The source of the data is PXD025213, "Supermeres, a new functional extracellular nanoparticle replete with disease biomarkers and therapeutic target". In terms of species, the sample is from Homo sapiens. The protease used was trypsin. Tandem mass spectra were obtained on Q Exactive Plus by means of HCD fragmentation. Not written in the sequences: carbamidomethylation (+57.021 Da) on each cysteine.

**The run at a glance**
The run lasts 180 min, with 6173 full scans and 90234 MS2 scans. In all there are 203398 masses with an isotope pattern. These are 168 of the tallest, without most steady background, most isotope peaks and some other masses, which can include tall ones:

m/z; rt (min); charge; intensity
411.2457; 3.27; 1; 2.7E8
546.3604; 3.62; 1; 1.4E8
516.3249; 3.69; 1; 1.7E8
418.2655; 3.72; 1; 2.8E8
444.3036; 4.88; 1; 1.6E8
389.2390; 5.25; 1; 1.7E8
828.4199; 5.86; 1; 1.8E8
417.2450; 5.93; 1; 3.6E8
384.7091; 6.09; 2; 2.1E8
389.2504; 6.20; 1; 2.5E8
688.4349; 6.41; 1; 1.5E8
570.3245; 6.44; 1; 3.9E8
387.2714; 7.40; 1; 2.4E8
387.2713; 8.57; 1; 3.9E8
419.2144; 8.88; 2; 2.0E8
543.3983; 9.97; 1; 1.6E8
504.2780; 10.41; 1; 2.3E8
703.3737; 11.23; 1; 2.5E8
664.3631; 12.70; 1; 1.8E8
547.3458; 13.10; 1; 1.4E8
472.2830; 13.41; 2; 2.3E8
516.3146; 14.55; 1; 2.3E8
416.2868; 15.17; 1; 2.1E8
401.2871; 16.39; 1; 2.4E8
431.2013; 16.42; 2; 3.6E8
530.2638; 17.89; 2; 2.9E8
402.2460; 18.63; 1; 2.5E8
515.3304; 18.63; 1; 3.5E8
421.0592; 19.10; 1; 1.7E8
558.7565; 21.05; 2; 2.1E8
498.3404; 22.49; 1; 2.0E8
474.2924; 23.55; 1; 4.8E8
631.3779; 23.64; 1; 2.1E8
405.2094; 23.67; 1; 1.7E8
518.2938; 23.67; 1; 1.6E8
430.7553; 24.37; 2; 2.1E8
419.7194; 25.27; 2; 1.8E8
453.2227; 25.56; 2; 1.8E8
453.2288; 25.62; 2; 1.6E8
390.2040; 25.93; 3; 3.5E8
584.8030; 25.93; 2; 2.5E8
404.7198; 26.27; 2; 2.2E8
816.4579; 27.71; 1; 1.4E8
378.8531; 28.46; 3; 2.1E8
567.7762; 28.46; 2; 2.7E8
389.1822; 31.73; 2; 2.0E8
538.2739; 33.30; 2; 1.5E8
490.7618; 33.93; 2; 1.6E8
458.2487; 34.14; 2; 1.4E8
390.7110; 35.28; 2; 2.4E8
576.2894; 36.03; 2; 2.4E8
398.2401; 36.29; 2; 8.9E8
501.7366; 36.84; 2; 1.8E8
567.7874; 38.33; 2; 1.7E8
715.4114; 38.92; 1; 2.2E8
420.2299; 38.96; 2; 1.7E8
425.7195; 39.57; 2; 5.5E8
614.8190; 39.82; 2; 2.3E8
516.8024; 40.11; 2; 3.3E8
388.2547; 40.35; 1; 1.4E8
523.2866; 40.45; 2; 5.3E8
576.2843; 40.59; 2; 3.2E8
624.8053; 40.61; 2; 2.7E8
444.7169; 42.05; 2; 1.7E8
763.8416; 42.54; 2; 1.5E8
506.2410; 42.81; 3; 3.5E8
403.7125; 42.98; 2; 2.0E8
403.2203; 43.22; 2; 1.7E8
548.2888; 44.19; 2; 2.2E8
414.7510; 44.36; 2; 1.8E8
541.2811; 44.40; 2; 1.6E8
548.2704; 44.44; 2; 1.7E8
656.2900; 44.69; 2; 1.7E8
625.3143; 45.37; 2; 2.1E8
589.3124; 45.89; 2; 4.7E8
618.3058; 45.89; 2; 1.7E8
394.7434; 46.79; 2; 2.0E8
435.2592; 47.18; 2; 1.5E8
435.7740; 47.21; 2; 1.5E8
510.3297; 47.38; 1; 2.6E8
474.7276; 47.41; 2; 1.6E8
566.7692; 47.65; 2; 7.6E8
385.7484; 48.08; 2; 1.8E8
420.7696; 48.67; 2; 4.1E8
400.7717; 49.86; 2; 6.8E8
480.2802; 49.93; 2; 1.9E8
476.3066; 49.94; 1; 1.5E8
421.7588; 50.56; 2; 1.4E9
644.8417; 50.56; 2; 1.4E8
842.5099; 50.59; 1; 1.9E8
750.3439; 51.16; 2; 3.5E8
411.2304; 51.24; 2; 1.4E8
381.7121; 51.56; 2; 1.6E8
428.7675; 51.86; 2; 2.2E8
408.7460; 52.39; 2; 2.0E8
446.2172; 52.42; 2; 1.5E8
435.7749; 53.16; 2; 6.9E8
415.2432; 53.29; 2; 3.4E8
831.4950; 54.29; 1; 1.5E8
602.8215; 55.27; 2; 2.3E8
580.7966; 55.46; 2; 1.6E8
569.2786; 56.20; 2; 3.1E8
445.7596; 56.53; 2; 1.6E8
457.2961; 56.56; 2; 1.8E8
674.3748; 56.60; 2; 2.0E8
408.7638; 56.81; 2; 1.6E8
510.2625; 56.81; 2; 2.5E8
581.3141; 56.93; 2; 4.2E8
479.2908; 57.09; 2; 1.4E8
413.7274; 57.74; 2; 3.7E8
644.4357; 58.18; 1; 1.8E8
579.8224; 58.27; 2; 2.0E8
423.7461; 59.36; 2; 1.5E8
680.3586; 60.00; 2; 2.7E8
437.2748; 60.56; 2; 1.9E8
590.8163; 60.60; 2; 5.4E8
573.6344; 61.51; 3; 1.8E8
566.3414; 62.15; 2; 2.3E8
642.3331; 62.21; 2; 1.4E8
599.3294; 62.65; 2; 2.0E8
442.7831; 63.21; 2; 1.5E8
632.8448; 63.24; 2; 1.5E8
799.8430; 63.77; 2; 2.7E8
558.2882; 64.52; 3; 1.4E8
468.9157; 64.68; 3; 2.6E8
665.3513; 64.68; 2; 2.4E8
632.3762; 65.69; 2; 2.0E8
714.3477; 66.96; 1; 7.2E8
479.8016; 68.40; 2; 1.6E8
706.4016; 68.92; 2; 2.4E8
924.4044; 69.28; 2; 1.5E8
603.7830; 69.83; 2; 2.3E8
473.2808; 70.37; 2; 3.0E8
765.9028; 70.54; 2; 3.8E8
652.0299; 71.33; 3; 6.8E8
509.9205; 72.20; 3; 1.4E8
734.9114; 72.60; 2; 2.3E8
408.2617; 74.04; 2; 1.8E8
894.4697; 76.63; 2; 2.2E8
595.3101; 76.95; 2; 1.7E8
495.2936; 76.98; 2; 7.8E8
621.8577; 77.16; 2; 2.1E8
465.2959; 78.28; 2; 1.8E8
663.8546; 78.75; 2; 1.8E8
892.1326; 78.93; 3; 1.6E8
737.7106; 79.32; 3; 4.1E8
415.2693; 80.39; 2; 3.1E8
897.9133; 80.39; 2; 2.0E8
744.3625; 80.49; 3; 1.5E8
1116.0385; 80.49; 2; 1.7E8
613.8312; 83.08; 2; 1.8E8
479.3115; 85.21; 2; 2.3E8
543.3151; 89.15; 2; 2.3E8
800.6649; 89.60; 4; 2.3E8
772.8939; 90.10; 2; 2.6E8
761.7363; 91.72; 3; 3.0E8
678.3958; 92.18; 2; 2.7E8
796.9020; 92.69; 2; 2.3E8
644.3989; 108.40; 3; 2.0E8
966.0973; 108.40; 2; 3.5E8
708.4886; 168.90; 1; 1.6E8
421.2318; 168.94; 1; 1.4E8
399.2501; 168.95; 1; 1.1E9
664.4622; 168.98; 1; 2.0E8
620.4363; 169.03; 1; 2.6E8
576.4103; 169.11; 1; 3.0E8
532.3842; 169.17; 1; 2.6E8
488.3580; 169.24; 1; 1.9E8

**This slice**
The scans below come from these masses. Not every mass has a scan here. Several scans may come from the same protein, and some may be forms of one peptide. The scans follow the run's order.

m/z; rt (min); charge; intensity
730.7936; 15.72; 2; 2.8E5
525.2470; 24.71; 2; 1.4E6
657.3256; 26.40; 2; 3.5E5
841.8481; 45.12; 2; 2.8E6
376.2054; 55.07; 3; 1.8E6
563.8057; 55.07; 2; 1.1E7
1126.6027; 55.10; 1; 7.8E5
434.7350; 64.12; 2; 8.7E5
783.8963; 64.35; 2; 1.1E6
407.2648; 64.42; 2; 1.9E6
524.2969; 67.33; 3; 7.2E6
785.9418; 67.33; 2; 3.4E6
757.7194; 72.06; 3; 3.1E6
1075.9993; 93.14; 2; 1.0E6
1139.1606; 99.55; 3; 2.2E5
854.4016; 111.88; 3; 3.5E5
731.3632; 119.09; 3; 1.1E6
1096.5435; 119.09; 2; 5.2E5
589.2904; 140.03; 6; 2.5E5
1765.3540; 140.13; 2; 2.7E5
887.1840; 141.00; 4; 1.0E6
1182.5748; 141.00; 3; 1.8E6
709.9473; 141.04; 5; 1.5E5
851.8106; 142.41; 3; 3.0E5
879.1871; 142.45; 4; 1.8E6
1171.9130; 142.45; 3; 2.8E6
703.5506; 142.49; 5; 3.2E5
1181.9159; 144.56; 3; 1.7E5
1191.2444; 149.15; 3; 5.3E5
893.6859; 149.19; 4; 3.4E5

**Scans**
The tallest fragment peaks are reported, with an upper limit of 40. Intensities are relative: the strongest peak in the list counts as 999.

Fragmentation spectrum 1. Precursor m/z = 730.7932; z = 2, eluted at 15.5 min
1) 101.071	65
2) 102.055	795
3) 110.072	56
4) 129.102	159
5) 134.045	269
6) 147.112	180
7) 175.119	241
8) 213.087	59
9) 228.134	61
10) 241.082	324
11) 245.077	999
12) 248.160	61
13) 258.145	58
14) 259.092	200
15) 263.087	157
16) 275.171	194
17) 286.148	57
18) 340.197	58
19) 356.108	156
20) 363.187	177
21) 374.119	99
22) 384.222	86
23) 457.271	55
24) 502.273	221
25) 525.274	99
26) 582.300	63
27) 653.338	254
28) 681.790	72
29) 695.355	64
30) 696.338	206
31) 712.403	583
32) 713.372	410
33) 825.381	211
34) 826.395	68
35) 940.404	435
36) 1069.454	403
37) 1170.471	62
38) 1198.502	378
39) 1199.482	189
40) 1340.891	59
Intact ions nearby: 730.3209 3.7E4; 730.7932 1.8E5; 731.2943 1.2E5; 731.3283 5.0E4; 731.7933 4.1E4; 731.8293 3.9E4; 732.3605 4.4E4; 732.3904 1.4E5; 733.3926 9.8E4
Peak annotations: no ion series assigned
Best match: no peptide assigned

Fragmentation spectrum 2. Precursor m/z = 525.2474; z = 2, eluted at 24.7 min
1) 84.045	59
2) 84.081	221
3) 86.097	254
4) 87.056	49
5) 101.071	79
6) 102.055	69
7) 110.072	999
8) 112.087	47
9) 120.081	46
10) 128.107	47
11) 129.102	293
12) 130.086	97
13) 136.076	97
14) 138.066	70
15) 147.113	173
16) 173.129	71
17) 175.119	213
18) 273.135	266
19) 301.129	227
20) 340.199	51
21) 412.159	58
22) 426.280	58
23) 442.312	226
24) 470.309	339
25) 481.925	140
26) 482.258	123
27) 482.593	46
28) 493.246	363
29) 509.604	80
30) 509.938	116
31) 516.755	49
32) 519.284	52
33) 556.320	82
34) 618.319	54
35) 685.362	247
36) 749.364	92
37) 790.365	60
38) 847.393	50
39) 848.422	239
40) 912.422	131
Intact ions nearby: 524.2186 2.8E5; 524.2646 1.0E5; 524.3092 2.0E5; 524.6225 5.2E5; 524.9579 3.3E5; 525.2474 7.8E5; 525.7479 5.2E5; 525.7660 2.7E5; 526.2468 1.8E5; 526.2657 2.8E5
Peak annotations:
175.119  y1 +R
749.364  y6
912.422  y7 +Y
301.129  b2 +HY
556.320  y5-CH4SO
685.362  y6-CH4SO
848.422  y7-CH4SO
412.159  b3-H2O
273.135  a2
493.246  parent-CH4SO²⁺
84.045  E-H2O immonium
86.097  L/I immonium
87.056  N immonium
102.055  E immonium
110.072  H immonium
112.087  R-NH3 immonium
136.076  Y immonium
Best match: HYEM(+15.99)LANR (prob. 0.90)
Source protein: Protein transport protein Sec23B (SEC23B, Q15437)

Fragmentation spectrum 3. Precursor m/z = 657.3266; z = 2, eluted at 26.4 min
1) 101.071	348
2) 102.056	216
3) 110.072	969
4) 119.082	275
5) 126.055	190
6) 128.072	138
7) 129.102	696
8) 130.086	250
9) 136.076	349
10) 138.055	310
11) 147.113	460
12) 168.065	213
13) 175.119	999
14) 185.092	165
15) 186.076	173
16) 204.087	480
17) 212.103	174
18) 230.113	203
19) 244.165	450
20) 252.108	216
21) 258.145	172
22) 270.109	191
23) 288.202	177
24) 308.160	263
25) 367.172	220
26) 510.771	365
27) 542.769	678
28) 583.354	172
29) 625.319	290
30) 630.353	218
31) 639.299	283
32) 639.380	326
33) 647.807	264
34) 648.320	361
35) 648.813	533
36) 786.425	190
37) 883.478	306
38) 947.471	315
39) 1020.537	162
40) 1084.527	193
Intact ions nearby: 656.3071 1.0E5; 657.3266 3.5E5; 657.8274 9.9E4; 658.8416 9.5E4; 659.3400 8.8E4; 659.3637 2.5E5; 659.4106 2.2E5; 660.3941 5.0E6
Peak annotations:
175.119  y1 +R
288.202  y2 +I
947.471  y8
1084.527  y9 +H
542.769  y9²⁺
230.113  b2 +TQ
367.172  b3 +H
883.478  y8-CH4SO
1020.537  y9-CH4SO
510.771  y9-CH4SO²⁺
212.103  b2-H2O
625.319  parent-CH4SO²⁺
648.320  parent-H2O²⁺
648.813  parent-NH3²⁺
101.071  Q immonium
110.072  H immonium
Best match: TQHNGM(+15.99)NNIIR (prob. 0.90)
Source protein: E3 ubiquitin-protein ligase HUWE1 (HUWE1, Q7Z6Z7)

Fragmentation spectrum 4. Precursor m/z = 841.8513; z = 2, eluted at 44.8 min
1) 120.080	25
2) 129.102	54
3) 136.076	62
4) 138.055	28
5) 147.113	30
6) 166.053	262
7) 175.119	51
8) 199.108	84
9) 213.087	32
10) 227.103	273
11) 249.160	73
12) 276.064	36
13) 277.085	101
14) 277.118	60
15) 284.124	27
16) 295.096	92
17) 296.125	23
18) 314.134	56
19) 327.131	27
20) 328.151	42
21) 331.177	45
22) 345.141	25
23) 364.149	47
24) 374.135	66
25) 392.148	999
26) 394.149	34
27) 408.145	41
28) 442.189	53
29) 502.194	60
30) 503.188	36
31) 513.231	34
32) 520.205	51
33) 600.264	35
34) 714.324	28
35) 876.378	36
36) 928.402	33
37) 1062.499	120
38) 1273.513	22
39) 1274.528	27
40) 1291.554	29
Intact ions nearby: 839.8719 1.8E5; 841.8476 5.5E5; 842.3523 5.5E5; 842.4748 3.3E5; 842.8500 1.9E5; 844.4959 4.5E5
Peak annotations:
166.053  y1 +M(+15.99)
295.096  y2 +E
392.148  y3 +P
520.205  y4 +Q
277.118  b2 +FE
364.149  b3 +S
876.378  b8
1291.554  b12
277.085  y2-H2O
328.151  y3-CH4SO
374.135  y3-H2O
502.194  y4-H2O
503.188  y4-NH3
1274.528  b12-NH3
199.108  internal-PE-CO
227.103  internal-PE
296.125  internal-ESP-H2O
314.134  internal-ESP
327.131  internal-ESQ-H2O
345.141  internal-ESQ
513.231  internal-PESQA
600.264  internal-PESQAS
120.080  F immonium
Best match: FESPESQASAEQPEM(+15.99) (prob. 0.99)
Source protein: Vacuolar protein sorting-associated protein 26A (VPS26A, O75436)

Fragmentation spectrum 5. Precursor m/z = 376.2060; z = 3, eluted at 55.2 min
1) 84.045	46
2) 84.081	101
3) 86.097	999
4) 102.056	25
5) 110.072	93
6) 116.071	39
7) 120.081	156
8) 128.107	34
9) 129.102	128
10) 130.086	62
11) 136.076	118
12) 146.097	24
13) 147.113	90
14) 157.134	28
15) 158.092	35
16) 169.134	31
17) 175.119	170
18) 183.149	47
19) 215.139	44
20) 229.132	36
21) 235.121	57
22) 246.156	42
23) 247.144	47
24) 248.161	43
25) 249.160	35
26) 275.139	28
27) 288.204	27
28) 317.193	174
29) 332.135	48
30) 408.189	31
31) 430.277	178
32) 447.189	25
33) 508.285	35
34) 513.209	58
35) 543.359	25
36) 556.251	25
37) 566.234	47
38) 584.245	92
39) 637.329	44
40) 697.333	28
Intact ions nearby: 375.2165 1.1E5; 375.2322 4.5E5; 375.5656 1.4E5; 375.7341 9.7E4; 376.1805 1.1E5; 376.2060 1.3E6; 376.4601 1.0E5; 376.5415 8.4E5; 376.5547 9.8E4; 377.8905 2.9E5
Peak annotations:
175.119  y1 +R
246.156  y2 +A
317.193  y3 +A
430.277  y4 +L
543.359  y5 +I
235.121  b2 +HP
513.209  b4 +DY
584.245  b5 +A
697.333  b6 +I
158.092  y1-NH3
229.132  y2-NH3
332.135  b3-H2O
566.234  b5-H2O
556.251  a5
447.189  internal-PDYA
86.097  L/I immonium
110.072  H immonium
136.076  Y immonium
Best match: HPDYAILAAR (prob. 0.99)
Source protein: Ribonucleoside-diphosphate reductase large subunit (RRM1, P23921)

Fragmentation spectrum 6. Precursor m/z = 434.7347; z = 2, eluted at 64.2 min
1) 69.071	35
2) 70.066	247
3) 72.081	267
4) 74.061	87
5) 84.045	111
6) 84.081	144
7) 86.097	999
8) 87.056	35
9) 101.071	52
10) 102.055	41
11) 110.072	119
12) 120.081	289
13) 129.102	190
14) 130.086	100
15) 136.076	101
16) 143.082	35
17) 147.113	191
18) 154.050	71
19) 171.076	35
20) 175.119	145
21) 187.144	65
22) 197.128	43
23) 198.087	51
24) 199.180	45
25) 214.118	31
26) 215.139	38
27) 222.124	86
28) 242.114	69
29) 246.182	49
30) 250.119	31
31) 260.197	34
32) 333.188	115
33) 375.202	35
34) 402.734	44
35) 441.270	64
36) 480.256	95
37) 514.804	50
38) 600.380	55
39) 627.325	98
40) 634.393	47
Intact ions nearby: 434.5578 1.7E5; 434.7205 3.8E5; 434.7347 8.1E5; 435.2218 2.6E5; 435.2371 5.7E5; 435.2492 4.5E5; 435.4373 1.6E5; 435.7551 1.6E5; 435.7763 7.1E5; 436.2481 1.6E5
Peak annotations:
147.113  y1 +K
260.197  y2 +L
634.393  y5 +LNF
129.102  y1-H2O
130.086  y1-NH3
171.076  b2-CH4SO
402.734  parent-CH4SO²⁺
375.202  internal-LNF
84.081  K-NH3 immonium
86.097  L/I immonium
87.056  N immonium
120.081  F immonium
Best match: SM(+15.99)LNFLK (prob. 0.98)
Source protein: E3 ubiquitin-protein ligase HUWE1 (HUWE1, Q7Z6Z7)

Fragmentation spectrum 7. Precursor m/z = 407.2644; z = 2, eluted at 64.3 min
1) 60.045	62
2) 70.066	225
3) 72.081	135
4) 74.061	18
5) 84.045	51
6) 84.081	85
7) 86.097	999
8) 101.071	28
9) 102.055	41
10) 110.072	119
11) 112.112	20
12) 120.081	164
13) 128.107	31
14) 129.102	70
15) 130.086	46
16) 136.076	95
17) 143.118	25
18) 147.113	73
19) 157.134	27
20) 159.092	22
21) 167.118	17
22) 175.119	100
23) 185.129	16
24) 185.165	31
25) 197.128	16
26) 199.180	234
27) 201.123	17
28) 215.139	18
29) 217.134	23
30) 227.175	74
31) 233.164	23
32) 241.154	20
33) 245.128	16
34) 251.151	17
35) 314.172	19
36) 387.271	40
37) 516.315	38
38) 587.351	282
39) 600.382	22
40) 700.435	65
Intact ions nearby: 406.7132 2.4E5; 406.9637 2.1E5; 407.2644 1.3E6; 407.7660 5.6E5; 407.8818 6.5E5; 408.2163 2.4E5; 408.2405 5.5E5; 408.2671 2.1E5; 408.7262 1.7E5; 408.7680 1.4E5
Peak annotations:
175.119  y1 +R
387.271  y3 +LV
516.315  y4 +E
587.351  y5 +A
700.435  y6 +L
227.175  b2 +LL
199.180  a2
157.134  internal-LA-CO
185.129  internal-LA
314.172  internal-LAE
72.081  V immonium
84.045  E-H2O immonium
86.097  L/I immonium
102.055  E immonium
Best match: LLAELVR (prob. 0.98)
Source protein: E3 ubiquitin-protein ligase HUWE1 (HUWE1, Q7Z6Z7) (or a close relative)

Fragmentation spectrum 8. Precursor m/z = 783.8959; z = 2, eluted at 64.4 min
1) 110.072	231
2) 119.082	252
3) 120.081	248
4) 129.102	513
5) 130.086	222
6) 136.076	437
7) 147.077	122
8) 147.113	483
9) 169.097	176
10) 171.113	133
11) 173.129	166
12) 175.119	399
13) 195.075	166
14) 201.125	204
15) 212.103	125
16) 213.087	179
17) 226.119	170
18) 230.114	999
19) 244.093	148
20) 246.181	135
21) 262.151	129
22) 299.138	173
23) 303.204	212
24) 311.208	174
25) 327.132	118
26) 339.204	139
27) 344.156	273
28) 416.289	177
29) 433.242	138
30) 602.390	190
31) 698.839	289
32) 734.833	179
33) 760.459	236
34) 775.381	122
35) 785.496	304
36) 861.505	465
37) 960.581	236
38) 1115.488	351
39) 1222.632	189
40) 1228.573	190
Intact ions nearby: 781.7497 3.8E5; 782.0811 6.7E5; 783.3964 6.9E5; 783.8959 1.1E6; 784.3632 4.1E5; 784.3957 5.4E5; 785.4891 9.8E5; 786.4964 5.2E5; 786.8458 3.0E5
Peak annotations:
147.113  y1 +K
433.242  y4 +ASQ
129.102  y1-H2O
130.086  y1-NH3
775.381  parent-NH3²⁺
120.081  F immonium
Best match: FDM(+15.99)AENVVIVASQK (prob. 0.60); alternatively another sequence or form (prob. 0.40)
Source protein: E3 ubiquitin-protein ligase HUWE1 (HUWE1, Q7Z6Z7), if the peptide is right

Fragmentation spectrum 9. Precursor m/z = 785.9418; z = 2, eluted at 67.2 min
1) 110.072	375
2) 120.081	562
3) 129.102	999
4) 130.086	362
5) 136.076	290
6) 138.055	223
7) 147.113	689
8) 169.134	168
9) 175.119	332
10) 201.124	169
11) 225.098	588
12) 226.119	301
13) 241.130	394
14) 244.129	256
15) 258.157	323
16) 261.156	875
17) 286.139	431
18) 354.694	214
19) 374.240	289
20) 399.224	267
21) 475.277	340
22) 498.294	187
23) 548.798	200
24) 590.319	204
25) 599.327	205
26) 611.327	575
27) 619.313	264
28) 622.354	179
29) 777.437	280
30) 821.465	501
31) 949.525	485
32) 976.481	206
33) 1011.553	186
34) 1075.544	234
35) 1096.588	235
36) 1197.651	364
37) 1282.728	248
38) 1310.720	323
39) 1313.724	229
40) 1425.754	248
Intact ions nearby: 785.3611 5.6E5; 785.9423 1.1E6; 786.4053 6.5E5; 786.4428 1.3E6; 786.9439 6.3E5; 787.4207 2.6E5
Peak annotations:
147.113  y1 +K
261.156  y2 +N
374.240  y3 +L
622.354  y5 +FT
1313.724  y12
258.157  b2 +TR
611.327  b6
354.694  b7²⁺ +P
821.465  b8 +I
949.525  b9 +Q
1096.588  b10 +F
548.798  b10²⁺
1197.651  b11 +T
599.327  b11²⁺
1310.720  b12 +L
129.102  y1-H2O
130.086  y1-NH3
244.129  y2-NH3
241.130  b2-NH3
590.319  b11-H2O²⁺
1282.728  a12
777.437  parent-NH3²⁺
120.081  F immonium
Best match: TRPAANPIQFTLNK (prob. 0.99)
Source protein: Ribonucleoside-diphosphate reductase large subunit (RRM1, P23921)

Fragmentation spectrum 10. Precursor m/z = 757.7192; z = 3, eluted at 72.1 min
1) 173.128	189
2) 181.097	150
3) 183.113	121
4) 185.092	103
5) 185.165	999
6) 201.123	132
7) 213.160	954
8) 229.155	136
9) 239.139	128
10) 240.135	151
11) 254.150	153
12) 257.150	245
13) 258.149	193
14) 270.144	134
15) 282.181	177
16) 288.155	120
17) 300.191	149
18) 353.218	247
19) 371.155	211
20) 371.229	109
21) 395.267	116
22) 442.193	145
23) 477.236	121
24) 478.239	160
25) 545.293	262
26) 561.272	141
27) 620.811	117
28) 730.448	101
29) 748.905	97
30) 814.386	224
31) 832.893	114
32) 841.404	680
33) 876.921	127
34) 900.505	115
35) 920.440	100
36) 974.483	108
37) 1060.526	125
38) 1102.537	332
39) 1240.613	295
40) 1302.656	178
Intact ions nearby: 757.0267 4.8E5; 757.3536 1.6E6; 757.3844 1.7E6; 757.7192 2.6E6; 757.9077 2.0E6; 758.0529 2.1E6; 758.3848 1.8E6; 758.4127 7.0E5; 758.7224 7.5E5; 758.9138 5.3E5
Peak annotations: no ion series assigned
Best match: unassigned

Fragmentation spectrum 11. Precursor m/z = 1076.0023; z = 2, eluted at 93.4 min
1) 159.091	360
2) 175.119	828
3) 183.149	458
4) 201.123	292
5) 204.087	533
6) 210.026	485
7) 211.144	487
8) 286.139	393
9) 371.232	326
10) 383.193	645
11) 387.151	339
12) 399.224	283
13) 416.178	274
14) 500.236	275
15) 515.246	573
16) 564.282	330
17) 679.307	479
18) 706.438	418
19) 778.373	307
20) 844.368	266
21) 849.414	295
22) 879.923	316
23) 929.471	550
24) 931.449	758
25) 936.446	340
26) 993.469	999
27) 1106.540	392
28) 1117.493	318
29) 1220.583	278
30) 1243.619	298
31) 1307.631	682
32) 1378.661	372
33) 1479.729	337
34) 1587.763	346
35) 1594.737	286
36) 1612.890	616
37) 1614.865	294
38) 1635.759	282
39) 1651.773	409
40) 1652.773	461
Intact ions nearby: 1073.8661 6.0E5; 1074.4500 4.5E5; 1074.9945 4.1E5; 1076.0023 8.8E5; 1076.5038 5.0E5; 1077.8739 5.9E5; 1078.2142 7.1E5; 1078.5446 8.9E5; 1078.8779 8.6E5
Peak annotations:
175.119  y1 +R
564.282  y4 +ELM(+15.99)
679.307  y5 +D
778.373  y6 +V
849.414  y7 +A
936.446  y8 +S
993.469  y9 +G
1106.540  y10 +L
1220.583  y11 +N
1307.631  y12 +S
1378.661  y13 +A
1479.729  y14 +T
1594.737  y15 +D
1651.773  y16 +G
931.449  y18²⁺ +PL
387.151  b4
500.236  b5 +L
844.368  b9
929.471  y9-CH4SO
1587.763  y16-CH4SO
183.149  internal-PL-CO
211.144  internal-PL
286.139  internal-LGD
383.193  internal-DPLG
1652.773  y16 iso1
Best match: SSDPLGDTASNLGSAVDELM(+15.99)R (prob. 0.99)
Source protein: E3 ubiquitin-protein ligase HUWE1 (HUWE1, Q7Z6Z7)

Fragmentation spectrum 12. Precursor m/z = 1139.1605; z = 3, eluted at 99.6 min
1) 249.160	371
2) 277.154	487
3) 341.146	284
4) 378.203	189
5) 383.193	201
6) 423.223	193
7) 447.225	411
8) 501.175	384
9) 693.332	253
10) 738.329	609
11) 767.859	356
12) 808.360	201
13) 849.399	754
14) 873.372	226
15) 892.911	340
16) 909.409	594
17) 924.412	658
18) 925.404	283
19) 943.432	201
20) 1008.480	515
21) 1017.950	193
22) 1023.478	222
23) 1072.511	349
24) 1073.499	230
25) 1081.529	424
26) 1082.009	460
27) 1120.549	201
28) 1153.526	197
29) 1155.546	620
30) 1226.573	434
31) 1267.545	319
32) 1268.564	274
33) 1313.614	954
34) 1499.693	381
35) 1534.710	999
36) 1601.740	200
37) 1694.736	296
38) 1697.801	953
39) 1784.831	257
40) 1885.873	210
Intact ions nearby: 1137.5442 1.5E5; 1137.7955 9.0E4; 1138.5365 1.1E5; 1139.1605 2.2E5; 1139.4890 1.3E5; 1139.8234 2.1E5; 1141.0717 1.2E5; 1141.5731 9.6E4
Peak annotations:
423.223  y3 +FEK
738.329  y6 +GEE
924.412  y7 +W
1023.478  y8 +V
1267.545  y10 +DE
1534.710  y13 +PGL
767.859  y13²⁺
1694.736  y14 +C
1017.950  y17²⁺ +PNE
873.372  b7
1073.499  b9 +SL
341.146  internal-PNE
383.193  internal-PGLD
501.175  internal-CPNE
Best match: VETNQDWSLM(+15.99)CPNECPGLDEVWGEEFEK selected as M+1 (prob. 0.90)
Source protein: Ribonucleoside-diphosphate reductase large subunit (RRM1, P23921)

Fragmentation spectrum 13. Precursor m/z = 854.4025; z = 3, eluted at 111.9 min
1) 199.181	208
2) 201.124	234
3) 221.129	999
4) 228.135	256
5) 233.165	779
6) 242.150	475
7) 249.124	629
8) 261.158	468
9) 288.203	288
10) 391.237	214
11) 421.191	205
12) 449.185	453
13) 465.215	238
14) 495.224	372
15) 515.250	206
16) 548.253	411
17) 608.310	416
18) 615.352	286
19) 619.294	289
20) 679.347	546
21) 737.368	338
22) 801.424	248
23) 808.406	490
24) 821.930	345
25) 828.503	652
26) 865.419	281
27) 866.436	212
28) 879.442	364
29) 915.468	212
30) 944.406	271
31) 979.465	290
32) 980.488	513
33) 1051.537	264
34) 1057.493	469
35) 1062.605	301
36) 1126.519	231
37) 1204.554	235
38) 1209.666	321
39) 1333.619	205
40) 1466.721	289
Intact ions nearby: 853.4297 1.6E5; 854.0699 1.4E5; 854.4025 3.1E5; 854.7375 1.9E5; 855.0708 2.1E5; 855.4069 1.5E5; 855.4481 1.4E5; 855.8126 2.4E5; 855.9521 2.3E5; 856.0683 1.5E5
Peak annotations:
495.224  y5
608.310  y6 +L
679.347  y7 +A
865.419  y8 +W
979.465  y9 +N
1126.519  y10 +F
261.158  b2 +FL
421.191  b3 +C
944.406  b9
1057.493  b10 +L
1204.554  b11 +F
1333.619  b12 +E
801.424  y8-CH4SO
915.468  y9-CH4SO
233.165  a2
Best match: FLCSGGHNALFETFNWALSM(+15.99)GGK selected as M+1 (prob. 0.99)
Source protein: E3 ubiquitin-protein ligase HUWE1 (HUWE1, Q7Z6Z7)

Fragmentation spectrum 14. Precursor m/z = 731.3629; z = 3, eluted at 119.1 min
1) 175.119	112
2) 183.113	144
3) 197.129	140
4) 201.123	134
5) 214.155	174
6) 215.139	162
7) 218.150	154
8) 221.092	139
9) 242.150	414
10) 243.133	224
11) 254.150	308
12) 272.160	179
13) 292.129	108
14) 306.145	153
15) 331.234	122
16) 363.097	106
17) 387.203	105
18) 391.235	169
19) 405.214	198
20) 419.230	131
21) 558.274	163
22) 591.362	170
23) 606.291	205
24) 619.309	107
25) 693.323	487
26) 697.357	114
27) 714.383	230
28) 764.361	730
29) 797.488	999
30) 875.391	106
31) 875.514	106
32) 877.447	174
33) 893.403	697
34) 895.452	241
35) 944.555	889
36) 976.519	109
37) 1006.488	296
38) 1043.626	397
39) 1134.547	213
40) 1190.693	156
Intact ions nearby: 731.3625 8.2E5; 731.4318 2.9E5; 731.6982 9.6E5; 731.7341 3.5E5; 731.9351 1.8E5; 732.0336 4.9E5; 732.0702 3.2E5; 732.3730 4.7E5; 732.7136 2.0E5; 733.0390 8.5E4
Peak annotations:
218.150  y2 +AK
331.234  y3 +L
606.291  y5 +CD
693.323  y6 +S
764.361  y7 +A
893.403  y8 +E
1006.488  y9 +L
1134.547  y11 +GA
242.150  b2 +QI
619.309  b5 +FET
895.452  b7 +IY
201.123  y2-NH3
875.391  y8-H2O
714.383  b6-H2O
877.447  b7-H2O
214.155  a2
197.129  internal-TI-H2O
215.139  internal-TI
221.092  internal-YG
243.133  internal-LE
292.129  internal-YGA
363.097  internal-SCD
405.214  internal-YGAL
Best match: QIFETIYYGALEASCDLAK (prob. 0.99)
Source protein: Ribonucleoside-diphosphate reductase large subunit (RRM1, P23921)

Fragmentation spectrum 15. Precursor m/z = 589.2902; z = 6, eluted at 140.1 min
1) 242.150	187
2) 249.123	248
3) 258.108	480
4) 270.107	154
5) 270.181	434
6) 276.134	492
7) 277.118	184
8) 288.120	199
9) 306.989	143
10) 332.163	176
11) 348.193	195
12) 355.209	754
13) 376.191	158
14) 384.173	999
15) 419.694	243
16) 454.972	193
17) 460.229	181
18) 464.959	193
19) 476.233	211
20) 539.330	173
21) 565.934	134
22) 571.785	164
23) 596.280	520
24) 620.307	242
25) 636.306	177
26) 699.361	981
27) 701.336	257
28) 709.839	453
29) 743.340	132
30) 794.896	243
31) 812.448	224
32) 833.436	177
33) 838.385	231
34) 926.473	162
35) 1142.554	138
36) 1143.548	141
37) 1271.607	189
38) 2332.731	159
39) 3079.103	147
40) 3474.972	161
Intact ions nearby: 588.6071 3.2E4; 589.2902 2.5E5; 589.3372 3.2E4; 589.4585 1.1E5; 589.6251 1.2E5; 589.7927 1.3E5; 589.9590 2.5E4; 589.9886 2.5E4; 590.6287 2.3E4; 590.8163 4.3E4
Peak annotations:
355.209  y3 +HAK
539.330  y5 +AI
699.361  y6 +C
812.448  y7 +L
1142.554  y10 +DTN
571.785  y10²⁺
1271.607  y11 +E
636.306  y11²⁺
709.839  y12²⁺ +F
794.896  y14²⁺ +GL
276.134  b2 +FQ
620.307  b6
838.385  b8 +M(+15.99)A
701.336  y12-NH3²⁺
242.150  internal-LQ
249.123  internal-FE-CO
258.108  internal-QE
270.107  internal-EAS-H2O
270.181  internal-LVG
277.118  internal-FE
288.120  internal-EAS
332.163  internal-M(+15.99)AL
348.193  internal-AYL
1143.548  y10 iso1
Best match: FQSSAVM(+15.99)ALQEASEAYLVGLFEDTNLCAIHAK selected as M+1 (prob. 0.80); alternatively FQSSAVM(+15.99)ALQ(+0.98)EASEAYLVGLFEDTNLCAIHAK (prob. 0.10)
Deamidation and a 13C precursor both add about 1 Da.
Source protein: Histone H3.2 (H3C15, Q71DI3)

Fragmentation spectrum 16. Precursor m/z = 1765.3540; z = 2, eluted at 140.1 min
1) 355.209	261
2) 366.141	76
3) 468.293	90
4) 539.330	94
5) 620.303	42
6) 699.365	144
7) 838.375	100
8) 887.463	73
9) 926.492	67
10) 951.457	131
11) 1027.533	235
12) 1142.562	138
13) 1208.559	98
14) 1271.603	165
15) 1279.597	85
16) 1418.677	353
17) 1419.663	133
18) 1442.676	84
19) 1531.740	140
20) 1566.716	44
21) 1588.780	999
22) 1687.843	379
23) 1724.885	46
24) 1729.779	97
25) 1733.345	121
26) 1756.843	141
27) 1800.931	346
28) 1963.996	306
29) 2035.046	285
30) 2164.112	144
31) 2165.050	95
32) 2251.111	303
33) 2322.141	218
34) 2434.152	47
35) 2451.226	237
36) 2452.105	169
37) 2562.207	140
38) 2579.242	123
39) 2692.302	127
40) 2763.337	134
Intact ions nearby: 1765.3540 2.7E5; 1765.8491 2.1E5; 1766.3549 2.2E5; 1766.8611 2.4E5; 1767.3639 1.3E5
Peak annotations:
355.209  y3 +HAK
468.293  y4 +I
539.330  y5 +A
699.365  y6 +C
926.492  y8 +NL
1027.533  y9 +T
1142.562  y10 +D
1271.603  y11 +E
1418.677  y12 +F
1531.740  y13 +L
1588.780  y14 +G
1687.843  y15 +V
1800.931  y16 +L
1963.996  y17 +Y
2035.046  y18 +A
2251.111  y20 +SE
2322.141  y21 +A
2579.242  y23 +QE
2692.302  y24 +L
2763.337  y25 +A
620.303  b6
838.375  b8 +M(+15.99)A
951.457  b9 +L
1208.559  b11 +QE
1279.597  b12 +A
1566.716  b15 +SEA
1729.779  b16 +Y
2434.152  y22-NH3
2562.207  y23-NH3
887.463  b9-CH4SO
1733.345  parent-CH4SO²⁺
1756.843  parent-NH3²⁺
Best match: FQSSAVM(+15.99)ALQEASEAYLVGLFEDTNLCAIHAK (prob. 0.99)
Source protein: Histone H3.2 (H3C15, Q71DI3)

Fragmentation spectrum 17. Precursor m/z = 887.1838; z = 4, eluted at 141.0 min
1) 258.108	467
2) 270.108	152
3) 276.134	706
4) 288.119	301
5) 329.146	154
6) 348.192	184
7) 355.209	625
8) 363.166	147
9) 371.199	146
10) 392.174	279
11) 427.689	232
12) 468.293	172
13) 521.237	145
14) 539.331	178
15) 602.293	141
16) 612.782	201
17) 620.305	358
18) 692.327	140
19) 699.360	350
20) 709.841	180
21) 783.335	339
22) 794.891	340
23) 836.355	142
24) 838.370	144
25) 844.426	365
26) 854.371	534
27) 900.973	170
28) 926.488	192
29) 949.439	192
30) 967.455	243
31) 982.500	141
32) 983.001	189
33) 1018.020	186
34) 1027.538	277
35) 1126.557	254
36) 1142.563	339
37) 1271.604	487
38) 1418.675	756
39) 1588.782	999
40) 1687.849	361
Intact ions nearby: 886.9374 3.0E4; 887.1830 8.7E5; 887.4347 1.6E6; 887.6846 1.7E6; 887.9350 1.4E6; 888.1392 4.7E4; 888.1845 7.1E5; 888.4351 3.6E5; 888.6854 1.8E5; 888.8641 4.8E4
Relative to scan 16, this peptide measures about 16.01 Da heavier. The peaks in common include scan 16's y6, y8, y9, y10, y11, y12, y14 and y15. Moved by the same mass: scan 16's b8 to 854.371, b9 to 967.455.
Peak annotations:
355.209  y3 +HAK
468.293  y4 +I
539.331  y5 +A
699.360  y6 +C
926.488  y8 +NL
1027.538  y9 +T
1142.563  y10 +D
1271.604  y11 +E
1418.675  y12 +F
709.841  y12²⁺
1588.782  y14 +GL
794.891  y14²⁺
1687.849  y15 +V
844.426  y15²⁺
900.973  y16²⁺ +L
982.500  y17²⁺ +Y
1018.020  y18²⁺ +A
276.134  b2 +FQ
363.166  b3 +S
521.237  b5 +SA
620.305  b6 +V
783.335  b7 +M(+31.99)
854.371  b8 +A
967.455  b9 +L
602.293  b6-H2O
836.355  b8-H2O
949.439  b9-H2O
258.108  internal-QE
270.108  internal-EAS-H2O
288.119  internal-EAS
329.146  internal-QEA
348.192  internal-AYL
983.001  y17²⁺ iso1
Best match: FQSSAVM(+31.99)ALQEASEAYLVGLFEDTNLCAIHAK (prob. 0.90)
Source protein: Histone H3.2 (H3C15, Q71DI3)

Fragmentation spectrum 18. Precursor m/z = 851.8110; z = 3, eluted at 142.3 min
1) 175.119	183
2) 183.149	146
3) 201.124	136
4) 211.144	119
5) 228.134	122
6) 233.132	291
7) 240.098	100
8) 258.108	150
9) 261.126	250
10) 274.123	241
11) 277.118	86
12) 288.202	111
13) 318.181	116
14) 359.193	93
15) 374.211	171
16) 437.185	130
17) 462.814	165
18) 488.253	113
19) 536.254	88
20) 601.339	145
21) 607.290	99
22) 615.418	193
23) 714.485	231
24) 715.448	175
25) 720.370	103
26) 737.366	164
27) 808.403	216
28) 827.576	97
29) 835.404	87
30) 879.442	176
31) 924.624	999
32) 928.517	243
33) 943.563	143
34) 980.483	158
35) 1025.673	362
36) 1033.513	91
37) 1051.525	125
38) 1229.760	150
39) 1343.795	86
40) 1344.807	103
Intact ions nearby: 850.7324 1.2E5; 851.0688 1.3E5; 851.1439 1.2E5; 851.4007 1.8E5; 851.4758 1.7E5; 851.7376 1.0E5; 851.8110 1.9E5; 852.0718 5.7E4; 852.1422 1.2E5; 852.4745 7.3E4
Peak annotations:
175.119  y1 +R
288.202  y2 +L
615.418  y5 +TLL
714.485  y6 +V
827.576  y7 +L
924.624  y8 +P
462.814  y8²⁺
1025.673  y9 +T
1229.760  y11 +GF
1343.795  y12 +N
261.126  b2 +M(+15.99)I
374.211  b3 +L
488.253  b4 +N
601.339  b5 +L
233.132  a2
183.149  internal-PL-CO
201.124  internal-VT
211.144  internal-PL
228.134  internal-LN
1344.807  y12 iso1
Best match: M(+15.99)ILNLTQSSGFNGFTPLVTLLLR selected as M+2 (prob. 0.80); alternatively M(+15.99)ILNLTQSSGFN(+0.98)GFTPLVTLLLR selected as M+1 (prob. 0.15)
Deamidation and a 13C precursor both add about 1 Da.
Source protein: E3 ubiquitin-protein ligase HUWE1 (HUWE1, Q7Z6Z7)

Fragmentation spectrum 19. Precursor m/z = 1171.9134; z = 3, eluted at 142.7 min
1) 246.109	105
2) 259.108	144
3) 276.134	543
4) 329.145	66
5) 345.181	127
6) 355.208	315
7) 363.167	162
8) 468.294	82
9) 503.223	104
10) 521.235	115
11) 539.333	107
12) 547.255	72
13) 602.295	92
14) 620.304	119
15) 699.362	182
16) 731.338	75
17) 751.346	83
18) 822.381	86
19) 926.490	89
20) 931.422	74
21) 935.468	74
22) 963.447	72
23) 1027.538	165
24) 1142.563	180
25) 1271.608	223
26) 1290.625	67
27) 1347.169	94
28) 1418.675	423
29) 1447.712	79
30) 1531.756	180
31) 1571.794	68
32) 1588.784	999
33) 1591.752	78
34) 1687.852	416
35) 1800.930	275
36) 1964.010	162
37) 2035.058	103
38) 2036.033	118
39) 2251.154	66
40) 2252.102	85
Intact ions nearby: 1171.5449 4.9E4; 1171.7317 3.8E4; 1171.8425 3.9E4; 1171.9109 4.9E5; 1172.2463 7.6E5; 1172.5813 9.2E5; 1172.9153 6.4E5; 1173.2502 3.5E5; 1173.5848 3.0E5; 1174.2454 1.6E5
Compared with scan 16, this peptide measures about 15.98 Da lighter. The peaks in common include that scan's y10, y11, y12, y13, y14, y15, y16 and y17. Moved by the same mass: scan 16's b8 to 822.381, b9 to 935.468.
Peak annotations:
355.208  y3 +HAK
468.294  y4 +I
539.333  y5 +A
699.362  y6 +C
926.490  y8 +NL
1027.538  y9 +T
1142.563  y10 +D
1271.608  y11 +E
1418.675  y12 +F
1531.756  y13 +L
1588.784  y14 +G
1687.852  y15 +V
1800.930  y16 +L
1964.010  y17 +Y
1447.712  y26²⁺
276.134  b2 +FQ
363.167  b3 +S
521.235  b5 +SA
620.304  b6 +V
751.346  b7 +M
822.381  b8 +A
935.468  b9 +L
259.108  b2-NH3
503.223  b5-H2O
602.295  b6-H2O
246.109  internal-SSA
329.145  internal-QEA
Best match: FQSSAVMALQEASEAYLVGLFEDTNLCAIHAK (prob. 0.99)
Source protein: Histone H3.2 (H3C15, Q71DI3)

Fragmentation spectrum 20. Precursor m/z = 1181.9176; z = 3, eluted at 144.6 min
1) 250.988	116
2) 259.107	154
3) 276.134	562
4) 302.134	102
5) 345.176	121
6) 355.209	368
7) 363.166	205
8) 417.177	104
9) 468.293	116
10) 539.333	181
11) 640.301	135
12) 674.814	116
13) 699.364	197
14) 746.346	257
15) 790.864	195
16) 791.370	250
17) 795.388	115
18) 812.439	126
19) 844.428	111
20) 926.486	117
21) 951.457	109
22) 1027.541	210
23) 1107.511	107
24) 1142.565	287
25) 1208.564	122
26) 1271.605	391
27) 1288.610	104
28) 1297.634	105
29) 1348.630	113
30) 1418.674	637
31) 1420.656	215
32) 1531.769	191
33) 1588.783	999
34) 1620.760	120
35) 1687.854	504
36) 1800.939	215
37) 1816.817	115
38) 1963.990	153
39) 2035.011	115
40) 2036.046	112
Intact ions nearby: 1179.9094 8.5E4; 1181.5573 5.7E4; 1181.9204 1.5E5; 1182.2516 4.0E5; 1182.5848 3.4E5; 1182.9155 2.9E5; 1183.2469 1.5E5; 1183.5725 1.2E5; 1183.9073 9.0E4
Relative to scan 16, this peptide measures about 14.04 Da heavier. Recurring here: that scan's y11, y12, y13, y14, y15, y16, y17 and y18.
Peak annotations:
355.209  y3 +HAK
468.293  y4 +I
539.333  y5 +A
699.364  y6 +C
812.439  y7 +L
926.486  y8 +N
1027.541  y9 +T
1142.565  y10 +D
1271.605  y11 +E
1418.674  y12 +F
1531.769  y13 +L
1588.783  y14 +G
1687.854  y15 +V
844.428  y15²⁺
1800.939  y16 +L
1963.990  y17 +Y
2035.011  y18 +A
276.134  b2 +FQ
363.166  b3 +S
951.457  b9
1208.564  b11 +QE
1288.610  y23-NH3²⁺
259.107  b2-NH3
1348.630  b13-H2O
302.134  internal-ASE(+14.02)
345.176  internal-SSAV
Best match: FQSSAVM(+15.99)ALQEASE(+14.02)AYLVGLFEDTNLCAIHAK (prob. 0.80); alternatively FQSSAVM(+15.99)ALQE(+14.02)ASEAYLVGLFEDTNLCAIHAK (prob. 0.05); alternatively another sequence or form (prob. 0.15)
Same sequence; the site is what is uncertain.
Source protein: Histone H3.2 (H3C15, Q71DI3)

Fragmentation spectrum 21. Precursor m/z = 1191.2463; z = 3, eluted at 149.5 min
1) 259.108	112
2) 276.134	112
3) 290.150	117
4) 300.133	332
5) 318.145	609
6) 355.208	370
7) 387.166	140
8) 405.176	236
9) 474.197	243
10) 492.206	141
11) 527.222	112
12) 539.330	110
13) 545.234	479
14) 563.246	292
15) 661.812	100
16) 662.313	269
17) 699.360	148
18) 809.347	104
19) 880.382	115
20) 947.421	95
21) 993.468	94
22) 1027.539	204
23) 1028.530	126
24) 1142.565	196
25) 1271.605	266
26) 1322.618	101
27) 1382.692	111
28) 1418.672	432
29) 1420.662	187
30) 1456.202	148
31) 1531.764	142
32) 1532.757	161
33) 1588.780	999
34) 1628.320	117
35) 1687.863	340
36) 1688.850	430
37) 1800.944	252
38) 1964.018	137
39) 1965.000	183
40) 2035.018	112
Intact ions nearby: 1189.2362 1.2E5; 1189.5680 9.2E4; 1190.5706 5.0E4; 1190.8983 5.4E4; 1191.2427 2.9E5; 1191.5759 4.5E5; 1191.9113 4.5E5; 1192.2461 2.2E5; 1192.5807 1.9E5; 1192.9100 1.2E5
Against scan 16, the neutral mass is about 42.02 Da heavier. The peaks in common include scan 16's y11, y12, y13, y14, y15, y16, y17 and y18. Moved by the same mass: that scan's b6 to 662.313, b8 to 880.382, b9 to 993.468.
Peak annotations:
355.208  y3 +HAK
539.330  y5 +AI
699.360  y6 +C
1027.539  y9 +TNL
1142.565  y10 +D
1271.605  y11 +E
1418.672  y12 +F
1531.764  y13 +L
1588.780  y14 +G
1687.863  y15 +V
1800.944  y16 +L
1964.018  y17 +Y
2035.018  y18 +A
318.145  b2 +(+42.01)-FQ
405.176  b3 +S
492.206  b4 +S
563.246  b5 +A
662.313  b6 +V
809.347  b7 +M(+15.99)
880.382  b8 +A
993.468  b9 +L
300.133  b2-H2O
387.166  b3-H2O
474.197  b4-H2O
545.234  b5-H2O
290.150  a2
1532.757  y13 iso1
Best match: (+42.01)-FQSSAVM(+15.99)ALQEASEAYLVGLFEDTNLCAIHAK (prob. 0.90)
Source protein: Histone H3.2 (H3C15, Q71DI3)

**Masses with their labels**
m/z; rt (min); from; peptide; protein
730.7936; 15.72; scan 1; no label; -
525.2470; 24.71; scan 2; HYEM(+15.99)LANR; SEC23B
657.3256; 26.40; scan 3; TQHNGM(+15.99)NNIIR; HUWE1
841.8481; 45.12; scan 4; FESPESQASAEQPEM(+15.99); VPS26A
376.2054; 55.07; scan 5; HPDYAILAAR; RRM1
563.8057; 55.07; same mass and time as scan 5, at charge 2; HPDYAILAAR; RRM1
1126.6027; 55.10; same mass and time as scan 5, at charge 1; HPDYAILAAR; RRM1
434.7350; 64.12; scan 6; SM(+15.99)LNFLK; HUWE1
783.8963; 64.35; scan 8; FDM(+15.99)AENVVIVASQK (uncertain); HUWE1, if the peptide is right
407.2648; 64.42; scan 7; LLAELVR; HUWE1 (or a close relative)
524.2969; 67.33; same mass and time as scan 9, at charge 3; TRPAANPIQFTLNK; RRM1
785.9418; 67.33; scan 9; TRPAANPIQFTLNK; RRM1
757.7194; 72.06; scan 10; no label; -
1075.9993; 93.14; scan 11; SSDPLGDTASNLGSAVDELM(+15.99)R; HUWE1
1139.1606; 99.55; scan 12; VETNQDWSLM(+15.99)CPNECPGLDEVWGEEFEK selected as M+1; RRM1
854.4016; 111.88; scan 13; FLCSGGHNALFETFNWALSM(+15.99)GGK selected as M+1; HUWE1
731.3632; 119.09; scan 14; QIFETIYYGALEASCDLAK; RRM1
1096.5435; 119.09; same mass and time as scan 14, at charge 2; QIFETIYYGALEASCDLAK; RRM1
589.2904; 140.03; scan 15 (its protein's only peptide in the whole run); FQSSAVM(+15.99)ALQEASEAYLVGLFEDTNLCAIHAK selected as M+1 (uncertain); H3C15 (rests on one peptide)
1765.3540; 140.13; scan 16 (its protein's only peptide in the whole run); FQSSAVM(+15.99)ALQEASEAYLVGLFEDTNLCAIHAK; H3C15 (rests on one peptide)
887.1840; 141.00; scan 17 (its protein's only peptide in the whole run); FQSSAVM(+31.99)ALQEASEAYLVGLFEDTNLCAIHAK; H3C15 (rests on one peptide)
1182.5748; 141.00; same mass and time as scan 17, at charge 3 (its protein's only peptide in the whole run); FQSSAVM(+31.99)ALQEASEAYLVGLFEDTNLCAIHAK; H3C15 (rests on one peptide)
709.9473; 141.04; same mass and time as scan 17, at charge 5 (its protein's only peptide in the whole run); FQSSAVM(+31.99)ALQEASEAYLVGLFEDTNLCAIHAK; H3C15 (rests on one peptide)
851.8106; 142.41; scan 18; M(+15.99)ILNLTQSSGFNGFTPLVTLLLR selected as M+2 (uncertain); HUWE1
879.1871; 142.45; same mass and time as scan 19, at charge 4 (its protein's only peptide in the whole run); FQSSAVMALQEASEAYLVGLFEDTNLCAIHAK; H3C15 (rests on one peptide)
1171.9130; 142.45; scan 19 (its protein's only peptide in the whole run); FQSSAVMALQEASEAYLVGLFEDTNLCAIHAK; H3C15 (rests on one peptide)
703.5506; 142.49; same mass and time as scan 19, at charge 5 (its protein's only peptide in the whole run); FQSSAVMALQEASEAYLVGLFEDTNLCAIHAK; H3C15 (rests on one peptide)
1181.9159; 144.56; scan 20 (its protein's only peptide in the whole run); FQSSAVM(+15.99)ALQEASE(+14.02)AYLVGLFEDTNLCAIHAK (site uncertain); H3C15 (rests on one peptide)
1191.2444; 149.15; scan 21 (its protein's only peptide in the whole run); (+42.01)-FQSSAVM(+15.99)ALQEASEAYLVGLFEDTNLCAIHAK; H3C15 (rests on one peptide)
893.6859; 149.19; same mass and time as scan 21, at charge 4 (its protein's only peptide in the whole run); (+42.01)-FQSSAVM(+15.99)ALQEASEAYLVGLFEDTNLCAIHAK; H3C15 (rests on one peptide)

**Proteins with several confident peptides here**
- Scans 3, 6, 7, 11, 13 and 18: 6 peptides of E3 ubiquitin-protein ligase HUWE1 (HUWE1, Q7Z6Z7). These scans cover residues 510-516, 648-668, 1157-1179, 1803-1825, 2074-2080 and 2204-2214 of its 4374 residues. 1 of the peptides could also come from a close relative. Scan 8 may belong here too.
- Scans 5, 9, 12 and 14: 4 peptides of Ribonucleoside-diphosphate reductase large subunit (RRM1, P23921). These scans cover residues 71-80, 342-369, 530-548 and 741-754 of its 792 residues.